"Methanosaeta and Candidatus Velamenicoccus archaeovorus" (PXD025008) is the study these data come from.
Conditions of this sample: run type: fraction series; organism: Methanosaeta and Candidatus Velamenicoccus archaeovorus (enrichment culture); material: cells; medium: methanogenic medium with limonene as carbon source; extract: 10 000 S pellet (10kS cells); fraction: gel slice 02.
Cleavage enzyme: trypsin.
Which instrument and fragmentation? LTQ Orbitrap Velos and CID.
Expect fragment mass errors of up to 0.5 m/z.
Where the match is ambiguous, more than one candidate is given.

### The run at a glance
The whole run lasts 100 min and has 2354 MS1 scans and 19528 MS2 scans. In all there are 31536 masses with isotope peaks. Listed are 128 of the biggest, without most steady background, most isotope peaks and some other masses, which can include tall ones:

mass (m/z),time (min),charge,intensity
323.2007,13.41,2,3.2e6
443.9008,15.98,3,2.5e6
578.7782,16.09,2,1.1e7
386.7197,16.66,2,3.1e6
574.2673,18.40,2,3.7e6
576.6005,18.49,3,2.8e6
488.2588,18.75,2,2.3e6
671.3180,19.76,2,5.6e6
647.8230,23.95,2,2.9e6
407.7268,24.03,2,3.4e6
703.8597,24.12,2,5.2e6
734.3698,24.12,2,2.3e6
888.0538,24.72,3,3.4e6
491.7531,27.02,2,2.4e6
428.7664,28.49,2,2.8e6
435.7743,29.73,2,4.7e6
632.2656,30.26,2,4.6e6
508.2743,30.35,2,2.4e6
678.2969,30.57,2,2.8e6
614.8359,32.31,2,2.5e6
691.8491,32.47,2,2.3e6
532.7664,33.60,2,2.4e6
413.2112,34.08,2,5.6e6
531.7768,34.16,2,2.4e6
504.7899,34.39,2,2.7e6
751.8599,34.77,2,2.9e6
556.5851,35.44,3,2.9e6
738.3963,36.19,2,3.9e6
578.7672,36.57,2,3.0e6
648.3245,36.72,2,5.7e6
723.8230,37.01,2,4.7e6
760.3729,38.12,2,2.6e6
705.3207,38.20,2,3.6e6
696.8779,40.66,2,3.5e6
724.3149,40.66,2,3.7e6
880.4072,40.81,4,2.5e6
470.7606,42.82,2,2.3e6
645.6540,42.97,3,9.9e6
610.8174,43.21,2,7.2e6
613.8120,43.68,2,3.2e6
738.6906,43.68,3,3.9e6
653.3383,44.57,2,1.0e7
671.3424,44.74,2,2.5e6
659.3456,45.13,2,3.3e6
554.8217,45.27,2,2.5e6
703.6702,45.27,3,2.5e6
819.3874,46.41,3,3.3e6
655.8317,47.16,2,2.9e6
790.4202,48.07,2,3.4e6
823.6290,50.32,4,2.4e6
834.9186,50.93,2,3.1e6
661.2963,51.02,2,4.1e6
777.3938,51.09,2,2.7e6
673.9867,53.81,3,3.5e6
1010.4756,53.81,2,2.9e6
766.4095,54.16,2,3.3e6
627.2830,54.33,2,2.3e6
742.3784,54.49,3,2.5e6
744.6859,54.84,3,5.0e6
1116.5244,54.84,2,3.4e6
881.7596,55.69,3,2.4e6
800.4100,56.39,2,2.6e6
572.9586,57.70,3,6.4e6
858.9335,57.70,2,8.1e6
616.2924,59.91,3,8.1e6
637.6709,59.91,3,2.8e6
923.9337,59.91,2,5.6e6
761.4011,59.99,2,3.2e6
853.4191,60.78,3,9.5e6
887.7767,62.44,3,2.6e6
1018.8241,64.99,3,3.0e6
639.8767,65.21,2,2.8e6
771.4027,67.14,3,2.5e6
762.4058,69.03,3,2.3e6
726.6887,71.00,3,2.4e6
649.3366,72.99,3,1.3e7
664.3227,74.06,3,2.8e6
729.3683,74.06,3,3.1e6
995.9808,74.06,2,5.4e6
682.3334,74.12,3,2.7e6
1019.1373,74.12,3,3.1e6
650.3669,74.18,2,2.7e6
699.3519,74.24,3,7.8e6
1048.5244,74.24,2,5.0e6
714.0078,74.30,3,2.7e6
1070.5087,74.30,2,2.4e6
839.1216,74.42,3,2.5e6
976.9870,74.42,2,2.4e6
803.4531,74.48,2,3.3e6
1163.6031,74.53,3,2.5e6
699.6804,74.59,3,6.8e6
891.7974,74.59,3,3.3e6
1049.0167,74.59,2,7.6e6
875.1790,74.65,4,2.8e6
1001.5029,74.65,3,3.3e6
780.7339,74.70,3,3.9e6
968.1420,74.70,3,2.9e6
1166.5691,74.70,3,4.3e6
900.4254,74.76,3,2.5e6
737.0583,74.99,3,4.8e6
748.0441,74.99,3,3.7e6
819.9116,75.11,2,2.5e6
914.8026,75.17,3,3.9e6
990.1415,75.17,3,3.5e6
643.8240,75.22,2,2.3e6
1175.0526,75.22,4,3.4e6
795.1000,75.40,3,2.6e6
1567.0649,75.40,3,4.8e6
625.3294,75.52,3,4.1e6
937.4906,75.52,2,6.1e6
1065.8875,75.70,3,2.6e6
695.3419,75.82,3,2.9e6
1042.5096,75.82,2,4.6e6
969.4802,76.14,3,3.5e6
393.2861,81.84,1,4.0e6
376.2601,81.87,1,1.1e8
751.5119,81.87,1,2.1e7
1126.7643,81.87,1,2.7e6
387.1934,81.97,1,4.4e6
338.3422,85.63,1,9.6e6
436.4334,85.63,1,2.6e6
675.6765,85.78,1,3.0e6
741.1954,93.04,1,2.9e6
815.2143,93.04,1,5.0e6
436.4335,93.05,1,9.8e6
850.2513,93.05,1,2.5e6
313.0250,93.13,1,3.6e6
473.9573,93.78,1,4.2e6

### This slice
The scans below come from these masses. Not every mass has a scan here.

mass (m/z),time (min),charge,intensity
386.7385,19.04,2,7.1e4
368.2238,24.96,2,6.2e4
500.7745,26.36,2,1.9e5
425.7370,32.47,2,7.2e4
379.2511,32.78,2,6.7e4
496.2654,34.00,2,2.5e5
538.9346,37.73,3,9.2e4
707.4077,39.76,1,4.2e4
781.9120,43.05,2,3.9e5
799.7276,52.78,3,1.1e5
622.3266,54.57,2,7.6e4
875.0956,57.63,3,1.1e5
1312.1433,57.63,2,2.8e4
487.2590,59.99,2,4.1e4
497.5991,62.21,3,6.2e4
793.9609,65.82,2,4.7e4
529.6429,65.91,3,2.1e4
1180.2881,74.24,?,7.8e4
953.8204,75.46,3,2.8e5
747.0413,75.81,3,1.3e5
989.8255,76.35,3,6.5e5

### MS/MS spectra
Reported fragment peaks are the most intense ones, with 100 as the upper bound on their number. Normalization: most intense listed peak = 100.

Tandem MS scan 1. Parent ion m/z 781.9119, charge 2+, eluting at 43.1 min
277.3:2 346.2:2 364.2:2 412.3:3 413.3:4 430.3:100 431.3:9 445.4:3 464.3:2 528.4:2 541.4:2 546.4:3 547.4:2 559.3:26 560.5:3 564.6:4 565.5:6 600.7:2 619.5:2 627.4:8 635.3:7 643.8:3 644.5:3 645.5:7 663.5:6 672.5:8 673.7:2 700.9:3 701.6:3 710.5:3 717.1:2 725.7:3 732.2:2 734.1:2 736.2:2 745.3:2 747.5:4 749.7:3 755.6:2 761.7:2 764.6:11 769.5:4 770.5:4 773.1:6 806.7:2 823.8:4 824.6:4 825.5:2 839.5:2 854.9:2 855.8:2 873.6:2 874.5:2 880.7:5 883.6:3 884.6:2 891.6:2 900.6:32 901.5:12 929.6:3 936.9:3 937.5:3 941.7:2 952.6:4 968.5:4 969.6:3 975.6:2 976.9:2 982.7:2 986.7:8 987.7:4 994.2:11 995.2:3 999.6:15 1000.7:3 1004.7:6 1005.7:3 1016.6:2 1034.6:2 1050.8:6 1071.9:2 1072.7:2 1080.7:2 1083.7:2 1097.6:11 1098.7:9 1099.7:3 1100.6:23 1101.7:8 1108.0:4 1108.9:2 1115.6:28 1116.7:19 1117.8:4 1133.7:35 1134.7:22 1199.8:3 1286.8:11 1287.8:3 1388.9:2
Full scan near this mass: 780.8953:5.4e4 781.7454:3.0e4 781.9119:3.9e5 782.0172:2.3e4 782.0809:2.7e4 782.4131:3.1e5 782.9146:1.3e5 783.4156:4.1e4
Candidate sequences: unidentified

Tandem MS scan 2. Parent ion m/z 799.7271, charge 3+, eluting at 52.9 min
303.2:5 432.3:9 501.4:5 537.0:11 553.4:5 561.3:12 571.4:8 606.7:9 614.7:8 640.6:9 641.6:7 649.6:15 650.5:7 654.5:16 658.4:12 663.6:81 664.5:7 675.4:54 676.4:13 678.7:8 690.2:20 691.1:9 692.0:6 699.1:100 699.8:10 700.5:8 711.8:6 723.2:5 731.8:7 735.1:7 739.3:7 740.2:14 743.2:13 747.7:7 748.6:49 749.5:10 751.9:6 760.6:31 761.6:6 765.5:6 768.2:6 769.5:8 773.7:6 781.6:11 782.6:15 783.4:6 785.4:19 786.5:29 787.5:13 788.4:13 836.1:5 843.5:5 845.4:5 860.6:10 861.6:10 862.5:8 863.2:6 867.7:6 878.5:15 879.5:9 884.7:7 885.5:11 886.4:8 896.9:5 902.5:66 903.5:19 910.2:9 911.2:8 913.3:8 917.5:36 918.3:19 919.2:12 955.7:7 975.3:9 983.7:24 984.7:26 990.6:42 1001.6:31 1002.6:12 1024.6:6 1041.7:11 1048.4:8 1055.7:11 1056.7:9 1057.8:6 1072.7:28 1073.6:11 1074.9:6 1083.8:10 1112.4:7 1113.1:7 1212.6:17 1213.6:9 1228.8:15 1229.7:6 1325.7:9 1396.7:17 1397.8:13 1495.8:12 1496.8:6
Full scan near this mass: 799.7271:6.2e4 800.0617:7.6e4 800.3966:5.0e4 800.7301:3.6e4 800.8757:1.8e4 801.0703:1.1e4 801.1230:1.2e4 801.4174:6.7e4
Candidate sequences:
- LTAYENSVYGNIAVVQNEEQR | confident
Matched peaks:
- 699.1: b13^2
- 663.6: b12^2
- 902.5: y7
- 675.4: y5
- 748.6: b14^2
- 1001.6: y8
- 760.6: y13^2
- 1072.7: y9
- 983.7: b18^2
- 903.5: y7 iso1
- 785.4: y6-H2O
- 1396.7: b13
- 1212.6: b11
- 654.5: b12-H2O^2
- 878.5: b8
- 676.4: y5 iso1
- 1397.8: b13 iso1
- 561.3: y4
- 1495.8: b14
- 1002.6: y8 iso1
- 885.5: y7-NH3
- 537.0: y9^2
- 1073.6: y9 iso1
- 879.5: b8 iso1
- 432.3: y3
- 975.3: y17^2
- 1325.7: b12
- 606.7: b11^2
- 1213.6: b11 iso1
- 886.4: y7-NH3 iso1
- 1024.6: b9-NH3
- 1496.8: b14 iso1
- 501.4: y8^2
- 303.2: y2

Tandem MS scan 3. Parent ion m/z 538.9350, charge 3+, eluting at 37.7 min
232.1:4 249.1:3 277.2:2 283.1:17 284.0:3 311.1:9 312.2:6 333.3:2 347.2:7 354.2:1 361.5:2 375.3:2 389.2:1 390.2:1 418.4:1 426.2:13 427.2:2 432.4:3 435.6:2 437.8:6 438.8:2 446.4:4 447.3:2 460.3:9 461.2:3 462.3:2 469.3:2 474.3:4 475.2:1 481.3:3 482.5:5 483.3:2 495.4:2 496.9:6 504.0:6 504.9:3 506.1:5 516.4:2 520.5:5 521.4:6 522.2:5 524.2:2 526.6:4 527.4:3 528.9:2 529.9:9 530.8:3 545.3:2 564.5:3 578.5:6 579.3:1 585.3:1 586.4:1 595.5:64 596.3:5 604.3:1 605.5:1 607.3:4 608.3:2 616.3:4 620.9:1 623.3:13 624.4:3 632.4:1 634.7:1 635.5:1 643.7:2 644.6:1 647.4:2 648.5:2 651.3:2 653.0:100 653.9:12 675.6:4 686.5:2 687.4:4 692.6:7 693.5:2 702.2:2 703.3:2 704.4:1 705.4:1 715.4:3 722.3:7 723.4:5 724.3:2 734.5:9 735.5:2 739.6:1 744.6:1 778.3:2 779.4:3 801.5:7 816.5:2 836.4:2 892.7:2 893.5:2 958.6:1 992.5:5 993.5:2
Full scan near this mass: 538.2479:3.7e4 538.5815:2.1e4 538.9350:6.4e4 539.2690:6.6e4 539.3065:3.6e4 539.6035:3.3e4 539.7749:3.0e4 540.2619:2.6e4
Candidate sequences:
- FYDPQKGGVYIDGR | confident
Matched peaks:
- 653.0: y12^2
- 595.5: y11^2
- 283.1: a2
- 623.3: y5
- 426.2: b3
- 734.5: y13^2
- 460.3: y4
- 311.1: b2
- 347.2: y3
- 722.3: y6
- 496.9: b9^2
- 992.5: b9
- 232.1: y2
- 624.4: y5 iso1
- 461.2: y4 iso1
- 993.5: b9 iso1
- 427.2: b3 iso1

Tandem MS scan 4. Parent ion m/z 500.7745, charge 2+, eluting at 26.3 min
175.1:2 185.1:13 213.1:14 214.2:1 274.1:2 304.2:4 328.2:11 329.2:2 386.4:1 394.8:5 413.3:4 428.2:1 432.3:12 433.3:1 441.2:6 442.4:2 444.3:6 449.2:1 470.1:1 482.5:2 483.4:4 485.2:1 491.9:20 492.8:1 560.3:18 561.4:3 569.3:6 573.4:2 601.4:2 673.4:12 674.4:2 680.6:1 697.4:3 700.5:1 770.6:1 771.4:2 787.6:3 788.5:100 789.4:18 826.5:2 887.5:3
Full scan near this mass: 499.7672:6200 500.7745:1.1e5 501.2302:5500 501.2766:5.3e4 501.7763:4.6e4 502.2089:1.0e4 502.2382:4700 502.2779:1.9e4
Candidate sequences:
- LVDLQQER | confident
Matched peaks:
- 788.5: y6
- 491.9: p-H2O^2
- 789.4: y6 iso1
- 560.3: y4
- 213.1: b2
- 185.1: a2
- 673.4: y5
- 432.3: y3
- 328.2: b3
- 441.2: b4
- 569.3: b5
- 444.3: y7^2
- 394.8: y6^2
- 304.2: y2
- 413.3: a4
- 887.5: y7
- 561.4: y4 iso1
- 697.4: b6
- 826.5: b7
- 674.4: y5 iso1
- 771.4: y6-NH3
- 442.4: b4 iso1
- 433.3: y3 iso1

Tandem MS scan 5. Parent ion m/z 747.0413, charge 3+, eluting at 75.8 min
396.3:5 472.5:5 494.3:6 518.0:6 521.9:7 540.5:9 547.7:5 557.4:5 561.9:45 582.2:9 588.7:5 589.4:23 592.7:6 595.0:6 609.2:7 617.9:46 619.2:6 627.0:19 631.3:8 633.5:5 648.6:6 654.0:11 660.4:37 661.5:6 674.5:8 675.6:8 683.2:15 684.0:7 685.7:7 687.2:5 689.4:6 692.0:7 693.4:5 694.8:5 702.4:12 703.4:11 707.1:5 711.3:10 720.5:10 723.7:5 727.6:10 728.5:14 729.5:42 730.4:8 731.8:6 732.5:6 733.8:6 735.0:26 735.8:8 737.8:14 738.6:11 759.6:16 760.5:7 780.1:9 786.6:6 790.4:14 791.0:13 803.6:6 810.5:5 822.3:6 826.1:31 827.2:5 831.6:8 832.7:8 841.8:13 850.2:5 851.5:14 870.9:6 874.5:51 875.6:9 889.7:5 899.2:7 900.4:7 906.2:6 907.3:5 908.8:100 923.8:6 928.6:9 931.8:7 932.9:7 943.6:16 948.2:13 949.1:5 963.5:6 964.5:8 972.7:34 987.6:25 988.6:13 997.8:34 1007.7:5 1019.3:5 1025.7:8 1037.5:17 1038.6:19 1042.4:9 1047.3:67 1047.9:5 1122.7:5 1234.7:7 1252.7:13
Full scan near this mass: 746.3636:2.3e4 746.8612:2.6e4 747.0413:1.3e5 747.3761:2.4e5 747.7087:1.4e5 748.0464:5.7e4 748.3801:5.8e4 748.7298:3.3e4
Candidate sequences:
- QPAFLYMWGSALDVADEVVK | confident
Matched peaks:
- 1047.3: b19^2
- 874.5: y8
- 617.9: b11-H2O^2
- 660.4: y6
- 997.8: b18^2
- 826.1: b15^2
- 987.6: y9
- 589.4: y5
- 627.0: b11^2
- 1037.5: b8
- 759.6: y7
- 683.2: b12^2
- 790.4: b14^2
- 851.5: b7
- 988.6: y9 iso1
- 948.2: b17^2
- 1252.7: b11
- 841.8: y15^2
- 702.4: b6-H2O
- 720.5: b6
- 875.6: y8 iso1
- 661.5: y6 iso1
- 557.4: b5
- 1007.7: y18^2

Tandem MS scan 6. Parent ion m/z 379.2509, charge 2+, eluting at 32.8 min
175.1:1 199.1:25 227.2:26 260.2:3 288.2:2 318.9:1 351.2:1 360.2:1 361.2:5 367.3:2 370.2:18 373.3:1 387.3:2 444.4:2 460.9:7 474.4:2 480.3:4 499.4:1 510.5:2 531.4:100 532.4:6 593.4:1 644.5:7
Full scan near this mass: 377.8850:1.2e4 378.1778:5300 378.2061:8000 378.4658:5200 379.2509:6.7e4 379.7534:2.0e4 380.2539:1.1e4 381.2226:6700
Candidate sequences:
- ILGSVLR | confident
Matched peaks:
- 531.4: y5
- 227.2: b2
- 199.1: a2
- 644.5: y6
- 532.4: y5 iso1
- 387.3: y3
- 288.2: y2
- 175.1: y1

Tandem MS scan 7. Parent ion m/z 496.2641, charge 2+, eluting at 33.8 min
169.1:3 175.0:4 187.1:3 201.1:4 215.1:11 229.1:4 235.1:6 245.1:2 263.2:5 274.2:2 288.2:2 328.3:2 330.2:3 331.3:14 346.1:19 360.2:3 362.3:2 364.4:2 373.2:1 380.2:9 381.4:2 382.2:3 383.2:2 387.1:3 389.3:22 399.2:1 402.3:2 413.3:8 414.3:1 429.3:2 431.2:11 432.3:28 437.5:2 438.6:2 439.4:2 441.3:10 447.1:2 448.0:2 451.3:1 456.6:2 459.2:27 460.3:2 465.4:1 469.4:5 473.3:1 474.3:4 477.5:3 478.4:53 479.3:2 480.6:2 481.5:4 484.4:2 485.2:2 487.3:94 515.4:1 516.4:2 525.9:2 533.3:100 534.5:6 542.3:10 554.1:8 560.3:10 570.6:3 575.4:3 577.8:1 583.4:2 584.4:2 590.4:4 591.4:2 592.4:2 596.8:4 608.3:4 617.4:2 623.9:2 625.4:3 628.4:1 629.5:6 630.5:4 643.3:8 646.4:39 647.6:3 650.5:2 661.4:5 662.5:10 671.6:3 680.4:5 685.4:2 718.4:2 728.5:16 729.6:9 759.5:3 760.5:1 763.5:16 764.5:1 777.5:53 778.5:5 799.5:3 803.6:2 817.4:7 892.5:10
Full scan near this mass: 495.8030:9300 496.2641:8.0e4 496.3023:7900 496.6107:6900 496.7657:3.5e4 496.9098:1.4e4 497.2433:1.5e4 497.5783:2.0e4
Candidate sequences:
- VDMLTTGVR | confident
Matched peaks:
- 533.3: y5
- 487.3: p-H2O^2
- 777.5: y7
- 646.4: y6
- 432.3: y4
- 459.2: b4
- 389.3: y7^2
- 346.1: b3
- 331.3: y3
- 431.2: a4
- 215.1: b2
- 441.3: b4-H2O
- 542.3: b5-H2O
- 892.5: y8
- 560.3: b5
- 380.2: y7-H2O^2
- 643.3: b6-H2O
- 817.4: b8
- 534.5: y5 iso1
- 661.4: b6
- 778.5: y7 iso1
- 187.1: a2
- 799.5: b8-H2O
- 647.6: y6 iso1
- 759.5: y7-H2O
- 274.2: y2
- 516.4: y5-NH3
- 460.3: b4 iso1

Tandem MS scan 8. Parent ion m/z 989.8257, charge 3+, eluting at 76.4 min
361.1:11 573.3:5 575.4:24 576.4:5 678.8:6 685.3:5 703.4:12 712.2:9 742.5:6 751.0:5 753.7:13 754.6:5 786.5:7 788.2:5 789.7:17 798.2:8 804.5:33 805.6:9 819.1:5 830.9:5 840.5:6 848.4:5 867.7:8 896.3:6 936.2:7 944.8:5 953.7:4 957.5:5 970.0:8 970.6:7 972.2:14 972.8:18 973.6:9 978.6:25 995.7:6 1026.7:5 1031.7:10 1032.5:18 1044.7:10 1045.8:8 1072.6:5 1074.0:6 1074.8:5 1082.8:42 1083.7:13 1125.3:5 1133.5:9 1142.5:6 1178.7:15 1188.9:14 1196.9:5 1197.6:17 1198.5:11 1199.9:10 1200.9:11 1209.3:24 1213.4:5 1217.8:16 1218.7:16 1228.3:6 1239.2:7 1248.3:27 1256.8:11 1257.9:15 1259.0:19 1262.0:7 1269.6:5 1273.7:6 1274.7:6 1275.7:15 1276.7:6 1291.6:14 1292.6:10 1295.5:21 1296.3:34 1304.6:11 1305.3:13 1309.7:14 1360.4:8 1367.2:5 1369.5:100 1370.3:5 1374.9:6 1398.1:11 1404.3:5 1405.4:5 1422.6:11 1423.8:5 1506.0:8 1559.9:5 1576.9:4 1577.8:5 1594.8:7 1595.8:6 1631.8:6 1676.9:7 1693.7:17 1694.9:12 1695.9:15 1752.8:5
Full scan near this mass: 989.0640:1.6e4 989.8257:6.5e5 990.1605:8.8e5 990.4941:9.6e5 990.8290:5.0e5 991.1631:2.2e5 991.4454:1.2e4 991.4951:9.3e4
Candidate sequences:
- YGLTVEDVETALMTAVGGENITQTIEGR | fairly confident
Matched peaks:
- 1082.8: b21^2
- 804.5: y7
- 978.6: a9
- 575.4: y5
- 1295.5: b25-H2O^2
- 1693.7: b16
- 1217.8: y11 or y23^2
- 1178.7: b11
- 1291.6: b12
- 753.7: b14-H2O^2
- 703.4: y6
- 1694.9: b16 iso1
- 1256.8: y12-H2O
- 1422.6: b13
- 1304.6: b25^2
- 361.1: y3
- 1292.6: b12 iso1
- 1031.7: y9
- 805.6: y7 iso1
- 1133.5: b22^2
- 798.2: b15^2
- 1594.8: b15
- 786.5: y7-H2O
- 1676.9: y16
- 1273.7: b12-H2O
- 1142.5: y10-H2O
- 1595.8: b15 iso1
- 1577.8: b15-H2O iso1
- 576.4: y5 iso1
- 685.3: y6-H2O
- 1576.9: b15-H2O

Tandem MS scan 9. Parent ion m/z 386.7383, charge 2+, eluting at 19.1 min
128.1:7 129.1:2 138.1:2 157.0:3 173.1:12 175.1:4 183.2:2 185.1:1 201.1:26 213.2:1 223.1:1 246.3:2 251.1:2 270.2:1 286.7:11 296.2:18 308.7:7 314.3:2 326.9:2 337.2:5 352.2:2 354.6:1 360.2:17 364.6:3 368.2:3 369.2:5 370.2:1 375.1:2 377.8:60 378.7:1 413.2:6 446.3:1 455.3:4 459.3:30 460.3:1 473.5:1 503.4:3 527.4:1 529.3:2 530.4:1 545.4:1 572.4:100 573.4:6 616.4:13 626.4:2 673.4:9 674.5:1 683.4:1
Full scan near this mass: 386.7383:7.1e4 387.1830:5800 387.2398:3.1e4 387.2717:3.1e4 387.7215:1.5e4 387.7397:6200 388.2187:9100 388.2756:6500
Candidate sequences:
- VTLVNAR | confident
Matched peaks:
- 572.4: y5
- 377.8: p-H2O^2
- 459.3: y4
- 201.1: b2
- 296.2: b3-H2O
- 360.2: y3
- 173.1: a2
- 286.7: y5^2
- 673.4: y6
- 573.4: y5 iso1
- 413.2: b4
- 337.2: y6^2
- 175.1: y1
- 314.3: b3
- 460.3: y4 iso1
- 674.5: y6 iso1

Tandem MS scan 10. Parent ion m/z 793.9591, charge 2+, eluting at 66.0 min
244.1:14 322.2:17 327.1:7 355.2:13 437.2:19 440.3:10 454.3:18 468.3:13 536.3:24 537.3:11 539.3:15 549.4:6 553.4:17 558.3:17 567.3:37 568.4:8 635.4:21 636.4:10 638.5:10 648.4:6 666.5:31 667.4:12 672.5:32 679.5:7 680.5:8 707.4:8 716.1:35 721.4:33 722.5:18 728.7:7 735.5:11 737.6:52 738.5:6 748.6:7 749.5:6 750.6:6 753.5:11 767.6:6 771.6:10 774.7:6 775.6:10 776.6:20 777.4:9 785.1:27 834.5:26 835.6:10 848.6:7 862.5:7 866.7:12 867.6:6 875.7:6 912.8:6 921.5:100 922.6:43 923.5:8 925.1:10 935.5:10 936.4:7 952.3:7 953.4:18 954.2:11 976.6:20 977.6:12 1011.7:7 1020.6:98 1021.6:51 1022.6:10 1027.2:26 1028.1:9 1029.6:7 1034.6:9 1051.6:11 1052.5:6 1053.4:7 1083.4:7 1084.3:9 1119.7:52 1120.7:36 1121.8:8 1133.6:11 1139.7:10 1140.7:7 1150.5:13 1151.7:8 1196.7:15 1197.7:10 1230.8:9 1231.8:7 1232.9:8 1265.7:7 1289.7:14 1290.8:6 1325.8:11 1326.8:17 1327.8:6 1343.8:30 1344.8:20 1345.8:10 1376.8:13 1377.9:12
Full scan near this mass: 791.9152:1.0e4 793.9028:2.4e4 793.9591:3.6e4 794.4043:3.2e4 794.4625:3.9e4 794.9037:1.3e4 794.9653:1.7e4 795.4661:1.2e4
Candidate sequences:
- LPSGLVVSIYSNIPK | confident
Matched peaks:
- 921.5: y8
- 1020.6: y9
- 737.6: y14^2
- 1119.7: y10
- 1021.6: y9 iso1
- 922.6: y8 iso1
- 567.3: b6
- 1120.7: y10 iso1
- 721.4: y6
- 666.5: b7
- 1343.8: b13
- 785.1: p-H2O^2
- 834.5: y7
- 1344.8: b13 iso1
- 722.5: y6 iso1
- 454.3: y4-NH3
- 1326.8: b13-NH3
- 558.3: y5
- 539.3: a6
- 1289.7: y12
- 244.1: y2
- 1376.8: y13
- 355.2: b4
- 468.3: b5
- 667.4: b7 iso1
- 1377.9: y13 iso1
- 866.7: b9
- 753.5: b8
- 1325.8: b13-H2O
- 735.5: b8-H2O
- 440.3: a5
- 638.5: a7
- 835.6: y7 iso1
- 1230.8: b12
- 568.4: b6 iso1
- 1232.9: y11
- 848.6: b9-H2O
- 1231.8: b12 iso1
- 1029.6: b10
- 327.1: a4
- 1011.7: b10-H2O
- 1327.8: b13-NH3 iso1
- 648.4: b7-H2O
- 1290.8: y12 iso1
- 549.4: b6-H2O
- 867.6: b9 iso1

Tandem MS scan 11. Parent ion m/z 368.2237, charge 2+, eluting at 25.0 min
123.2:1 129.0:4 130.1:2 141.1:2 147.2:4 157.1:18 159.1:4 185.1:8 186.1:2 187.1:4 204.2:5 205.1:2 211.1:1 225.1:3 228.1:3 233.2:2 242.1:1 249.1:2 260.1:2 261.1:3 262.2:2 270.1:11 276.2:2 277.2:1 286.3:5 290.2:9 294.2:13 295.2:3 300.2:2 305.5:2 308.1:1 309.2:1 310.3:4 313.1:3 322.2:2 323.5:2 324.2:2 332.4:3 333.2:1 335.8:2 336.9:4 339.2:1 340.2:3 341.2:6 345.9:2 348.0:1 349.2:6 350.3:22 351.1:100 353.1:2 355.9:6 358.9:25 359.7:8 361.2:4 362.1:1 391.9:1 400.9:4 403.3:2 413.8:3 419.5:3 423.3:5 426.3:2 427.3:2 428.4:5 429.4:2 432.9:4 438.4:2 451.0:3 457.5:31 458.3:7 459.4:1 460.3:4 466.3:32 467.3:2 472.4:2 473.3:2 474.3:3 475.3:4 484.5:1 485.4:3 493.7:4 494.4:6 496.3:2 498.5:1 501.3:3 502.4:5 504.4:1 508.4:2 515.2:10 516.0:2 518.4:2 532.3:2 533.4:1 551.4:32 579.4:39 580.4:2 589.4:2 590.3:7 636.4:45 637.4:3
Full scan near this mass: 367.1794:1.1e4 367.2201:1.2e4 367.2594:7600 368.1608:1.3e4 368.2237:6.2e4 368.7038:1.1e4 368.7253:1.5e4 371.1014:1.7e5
Candidate sequences:
- VGLVYGK | tentative
Matched peaks:
- 636.4: y6
- 579.4: y5
- 466.3: y4
- 350.3: y3-NH3
- 157.1: b2
- 270.1: b3
- 290.2: y5^2
- 349.2: y3-H2O
- 204.2: y2
- 147.2: y1
- 637.4: y6 iso1
- 580.4: y5 iso1
- 467.3: y4 iso1

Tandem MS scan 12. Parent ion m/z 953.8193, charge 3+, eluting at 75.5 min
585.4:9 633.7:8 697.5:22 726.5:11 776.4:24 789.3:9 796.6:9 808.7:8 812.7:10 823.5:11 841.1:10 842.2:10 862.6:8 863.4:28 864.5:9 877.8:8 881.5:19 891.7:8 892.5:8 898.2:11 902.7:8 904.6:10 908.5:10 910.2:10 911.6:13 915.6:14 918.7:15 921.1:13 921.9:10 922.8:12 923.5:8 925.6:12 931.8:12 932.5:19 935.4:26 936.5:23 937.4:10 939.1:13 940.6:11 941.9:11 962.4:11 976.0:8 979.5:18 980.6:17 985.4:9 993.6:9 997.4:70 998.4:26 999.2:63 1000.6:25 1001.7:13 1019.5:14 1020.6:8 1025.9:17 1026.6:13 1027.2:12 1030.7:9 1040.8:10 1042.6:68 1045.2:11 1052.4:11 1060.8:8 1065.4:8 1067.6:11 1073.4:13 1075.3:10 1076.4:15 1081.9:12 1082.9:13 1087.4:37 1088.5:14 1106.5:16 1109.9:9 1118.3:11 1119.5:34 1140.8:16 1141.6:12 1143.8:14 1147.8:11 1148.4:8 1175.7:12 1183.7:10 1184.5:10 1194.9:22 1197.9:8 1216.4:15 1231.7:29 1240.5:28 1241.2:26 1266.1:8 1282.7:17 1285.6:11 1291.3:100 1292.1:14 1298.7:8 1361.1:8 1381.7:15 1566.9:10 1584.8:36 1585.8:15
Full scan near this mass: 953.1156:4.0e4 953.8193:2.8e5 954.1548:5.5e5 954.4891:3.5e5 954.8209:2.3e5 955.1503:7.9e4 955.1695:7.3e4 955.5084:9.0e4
Candidate sequences:
- VNTSYEFGVPQSILFASGVSPVTVTPY | fairly confident
Matched peaks:
- 1291.3: b25^2
- 997.4: b9
- 1042.6: b20^2
- 999.2: b19^2
- 863.4: y8
- 998.4: b9 iso1
- 776.4: y7
- 1106.5: y11
- 1140.8: b22^2
- 1019.5: y10
- 921.1: b17^2
- 962.4: y9
- 864.5: y8 iso1
- 877.8: b16^2
- 1020.6: y10 iso1

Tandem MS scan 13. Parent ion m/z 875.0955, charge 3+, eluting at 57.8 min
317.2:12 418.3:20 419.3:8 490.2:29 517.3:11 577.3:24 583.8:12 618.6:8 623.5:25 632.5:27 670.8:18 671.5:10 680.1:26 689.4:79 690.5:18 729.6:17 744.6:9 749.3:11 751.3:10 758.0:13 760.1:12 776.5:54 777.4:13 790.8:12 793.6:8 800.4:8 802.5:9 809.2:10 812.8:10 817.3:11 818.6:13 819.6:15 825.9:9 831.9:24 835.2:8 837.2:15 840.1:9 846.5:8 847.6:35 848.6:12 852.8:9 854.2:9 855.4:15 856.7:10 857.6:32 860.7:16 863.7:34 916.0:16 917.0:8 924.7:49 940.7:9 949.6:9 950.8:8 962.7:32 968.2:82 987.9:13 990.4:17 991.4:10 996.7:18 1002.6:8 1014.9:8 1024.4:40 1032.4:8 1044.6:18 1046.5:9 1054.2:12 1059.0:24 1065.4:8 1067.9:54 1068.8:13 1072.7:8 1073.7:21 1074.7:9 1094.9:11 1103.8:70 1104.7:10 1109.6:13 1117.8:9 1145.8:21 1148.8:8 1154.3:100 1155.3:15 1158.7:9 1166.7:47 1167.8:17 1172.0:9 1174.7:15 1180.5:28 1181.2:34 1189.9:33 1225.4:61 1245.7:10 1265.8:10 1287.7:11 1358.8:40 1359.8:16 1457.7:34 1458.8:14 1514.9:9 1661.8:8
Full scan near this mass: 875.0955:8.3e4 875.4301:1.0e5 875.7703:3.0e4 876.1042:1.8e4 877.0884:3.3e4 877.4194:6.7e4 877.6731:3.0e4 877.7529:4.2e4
Candidate sequences:
- GIGYVSPQNGANSLVGFDASGDVTAAR | confident
Matched peaks:
- 1154.3: b24^2
- 968.2: b20^2
- 689.4: y7
- 1103.8: b23^2
- 1225.4: b26^2
- 1067.9: y22^2
- 776.5: y8
- 924.7: b19^2
- 1166.7: y12
- 1358.8: b14
- 1024.4: y21^2
- 847.6: y9
- 1457.7: b15
- 1189.9: b25^2
- 962.7: y10
- 490.2: b5
- 632.5: y6
- 680.1: b14^2
- 623.5: b13^2
- 577.3: b6
- 418.3: y4
- 690.5: y7 iso1
- 1044.6: b11
- 996.7: b21^2
- 1167.8: y12 iso1
- 729.6: b15^2
- 1359.8: b14 iso1
- 1458.8: b15 iso1
- 758.0: b16^2
- 1109.6: y11
- 777.4: y8 iso1
- 1054.2: b22^2
- 583.8: y12^2
- 848.6: y9 iso1
- 317.2: y3
- 790.8: y16^2
- 517.3: y5
- 1245.7: b13
- 1265.8: y13
- 802.5: b8
- 825.9: y17^2
- 1514.9: b16
- 1158.7: b12
- 1148.8: y12-H2O
- 1661.8: b17
- 419.3: y4 iso1
- 1014.9: y21-H2O^2

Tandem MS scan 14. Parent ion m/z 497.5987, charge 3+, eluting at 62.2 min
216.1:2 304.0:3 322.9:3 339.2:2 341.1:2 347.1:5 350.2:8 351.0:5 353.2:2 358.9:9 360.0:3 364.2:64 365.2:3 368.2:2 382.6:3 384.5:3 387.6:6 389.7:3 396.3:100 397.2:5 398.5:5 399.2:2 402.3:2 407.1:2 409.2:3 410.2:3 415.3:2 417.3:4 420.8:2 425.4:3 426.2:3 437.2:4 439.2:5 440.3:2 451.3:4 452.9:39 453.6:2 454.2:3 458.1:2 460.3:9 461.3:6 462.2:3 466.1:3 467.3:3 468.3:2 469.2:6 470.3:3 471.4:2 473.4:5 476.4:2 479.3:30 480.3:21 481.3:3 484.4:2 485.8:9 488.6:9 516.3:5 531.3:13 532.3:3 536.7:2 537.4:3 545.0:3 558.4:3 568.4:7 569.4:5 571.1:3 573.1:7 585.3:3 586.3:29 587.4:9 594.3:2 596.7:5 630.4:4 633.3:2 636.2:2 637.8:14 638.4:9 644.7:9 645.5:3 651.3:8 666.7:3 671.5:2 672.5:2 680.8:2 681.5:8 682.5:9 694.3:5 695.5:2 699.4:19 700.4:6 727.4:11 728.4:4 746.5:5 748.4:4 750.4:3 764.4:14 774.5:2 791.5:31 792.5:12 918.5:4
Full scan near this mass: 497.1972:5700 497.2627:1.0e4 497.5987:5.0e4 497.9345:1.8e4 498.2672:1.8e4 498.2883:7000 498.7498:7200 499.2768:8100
Candidate sequences:
- NTWAILPYNIER at M+1 | fairly confident
- TTYVDALPGLIDGR | doubtful
Matched peaks for the leading candidate:
- 396.3: y6^2
- 452.9: y7^2
- 791.5: y6
- 586.3: b5
- 699.4: b6
- 637.8: y10^2
- 531.3: y4
- 792.5: y6 iso1
- 587.4: b5 iso1
- 700.4: b6 iso1
- 694.3: y5
- 417.3: y3
- 532.3: y4 iso1
- 695.5: y5 iso1
- 216.1: b2
- 402.3: b3

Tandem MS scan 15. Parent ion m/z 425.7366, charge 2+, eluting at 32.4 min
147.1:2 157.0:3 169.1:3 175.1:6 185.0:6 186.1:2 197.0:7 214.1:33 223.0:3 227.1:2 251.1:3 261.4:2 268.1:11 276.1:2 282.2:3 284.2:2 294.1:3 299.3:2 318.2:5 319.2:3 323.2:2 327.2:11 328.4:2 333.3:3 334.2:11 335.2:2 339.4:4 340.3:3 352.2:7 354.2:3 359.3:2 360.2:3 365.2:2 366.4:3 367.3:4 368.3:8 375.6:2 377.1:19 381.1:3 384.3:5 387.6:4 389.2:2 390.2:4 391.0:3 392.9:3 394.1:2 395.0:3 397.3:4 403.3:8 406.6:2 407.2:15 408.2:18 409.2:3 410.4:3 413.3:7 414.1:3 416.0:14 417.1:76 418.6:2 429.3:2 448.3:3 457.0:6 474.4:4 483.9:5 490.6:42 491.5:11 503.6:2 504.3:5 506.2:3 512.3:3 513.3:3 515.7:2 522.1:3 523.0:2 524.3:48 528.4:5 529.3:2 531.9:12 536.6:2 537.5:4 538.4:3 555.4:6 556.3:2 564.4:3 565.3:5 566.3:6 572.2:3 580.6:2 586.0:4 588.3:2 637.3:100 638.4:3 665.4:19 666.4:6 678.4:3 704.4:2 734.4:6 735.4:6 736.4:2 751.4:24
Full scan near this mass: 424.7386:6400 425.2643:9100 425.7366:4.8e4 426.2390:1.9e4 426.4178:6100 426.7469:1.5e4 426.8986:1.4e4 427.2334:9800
Candidate sequences:
- VNIFTEK | confident
Matched peaks:
- 637.3: y5
- 417.1: p-H2O^2
- 524.3: y4
- 214.1: b2
- 751.4: y6
- 377.1: y3
- 327.2: b3
- 734.4: y6-NH3
- 506.2: y4-H2O
- 638.4: y5 iso1
- 360.2: y3-NH3
- 276.1: y2
- 704.4: b6
- 147.1: y1

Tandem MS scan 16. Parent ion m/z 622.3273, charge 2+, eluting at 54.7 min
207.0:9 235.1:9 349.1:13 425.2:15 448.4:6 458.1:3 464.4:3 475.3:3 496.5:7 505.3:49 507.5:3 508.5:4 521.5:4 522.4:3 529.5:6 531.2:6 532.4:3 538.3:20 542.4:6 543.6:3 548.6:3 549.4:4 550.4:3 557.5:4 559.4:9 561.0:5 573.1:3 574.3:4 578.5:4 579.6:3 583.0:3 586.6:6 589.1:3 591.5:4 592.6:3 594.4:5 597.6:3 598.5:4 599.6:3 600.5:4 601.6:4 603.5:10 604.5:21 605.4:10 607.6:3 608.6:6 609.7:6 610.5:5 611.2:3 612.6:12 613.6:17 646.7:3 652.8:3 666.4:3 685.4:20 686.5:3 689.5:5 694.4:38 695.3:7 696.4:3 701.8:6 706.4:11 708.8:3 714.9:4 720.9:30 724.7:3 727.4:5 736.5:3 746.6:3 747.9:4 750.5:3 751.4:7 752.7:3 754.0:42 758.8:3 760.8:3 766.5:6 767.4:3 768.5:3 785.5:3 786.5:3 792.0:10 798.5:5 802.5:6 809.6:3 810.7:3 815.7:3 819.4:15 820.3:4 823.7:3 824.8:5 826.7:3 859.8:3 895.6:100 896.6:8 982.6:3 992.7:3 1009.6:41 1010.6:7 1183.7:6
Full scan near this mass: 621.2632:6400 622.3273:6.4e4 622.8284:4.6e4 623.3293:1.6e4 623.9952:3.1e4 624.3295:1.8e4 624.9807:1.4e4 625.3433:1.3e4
Candidate sequences:
- AYNPLFIYSR | confident
Matched peaks:
- 895.6: y7
- 505.3: y8^2
- 1009.6: y8
- 685.4: y5
- 538.3: y4
- 613.6: p-H2O^2
- 425.2: y3
- 819.4: b7
- 349.1: b3
- 706.4: b6
- 559.4: b5
- 207.0: a2
- 235.1: b2
- 896.6: y7 iso1
- 1010.6: y8 iso1
- 802.5: b7-NH3
- 798.5: y6
- 820.3: b7 iso1
- 686.5: y5 iso1
- 982.6: b8

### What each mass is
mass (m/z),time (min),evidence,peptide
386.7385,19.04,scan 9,VTLVNAR
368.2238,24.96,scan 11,VGLVYGK (uncertain)
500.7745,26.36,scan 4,LVDLQQER
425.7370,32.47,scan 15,VNIFTEK
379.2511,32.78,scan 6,ILGSVLR
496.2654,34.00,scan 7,VDMLTTGVR
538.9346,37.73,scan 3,FYDPQKGGVYIDGR
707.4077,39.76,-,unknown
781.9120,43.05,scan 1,unknown
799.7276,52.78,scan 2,LTAYENSVYGNIAVVQNEEQR
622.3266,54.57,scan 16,AYNPLFIYSR
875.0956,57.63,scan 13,GIGYVSPQNGANSLVGFDASGDVTAAR
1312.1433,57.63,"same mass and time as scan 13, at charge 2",GIGYVSPQNGANSLVGFDASGDVTAAR
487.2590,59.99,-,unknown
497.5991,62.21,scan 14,NTWAILPYNIER at M+1
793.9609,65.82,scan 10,LPSGLVVSIYSNIPK
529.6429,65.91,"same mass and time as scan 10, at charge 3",LPSGLVVSIYSNIPK
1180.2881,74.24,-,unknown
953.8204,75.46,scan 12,VNTSYEFGVPQSILFASGVSPVTVTPY
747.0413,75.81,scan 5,QPAFLYMWGSALDVADEVVK
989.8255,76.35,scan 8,YGLTVEDVETALMTAVGGENITQTIEGR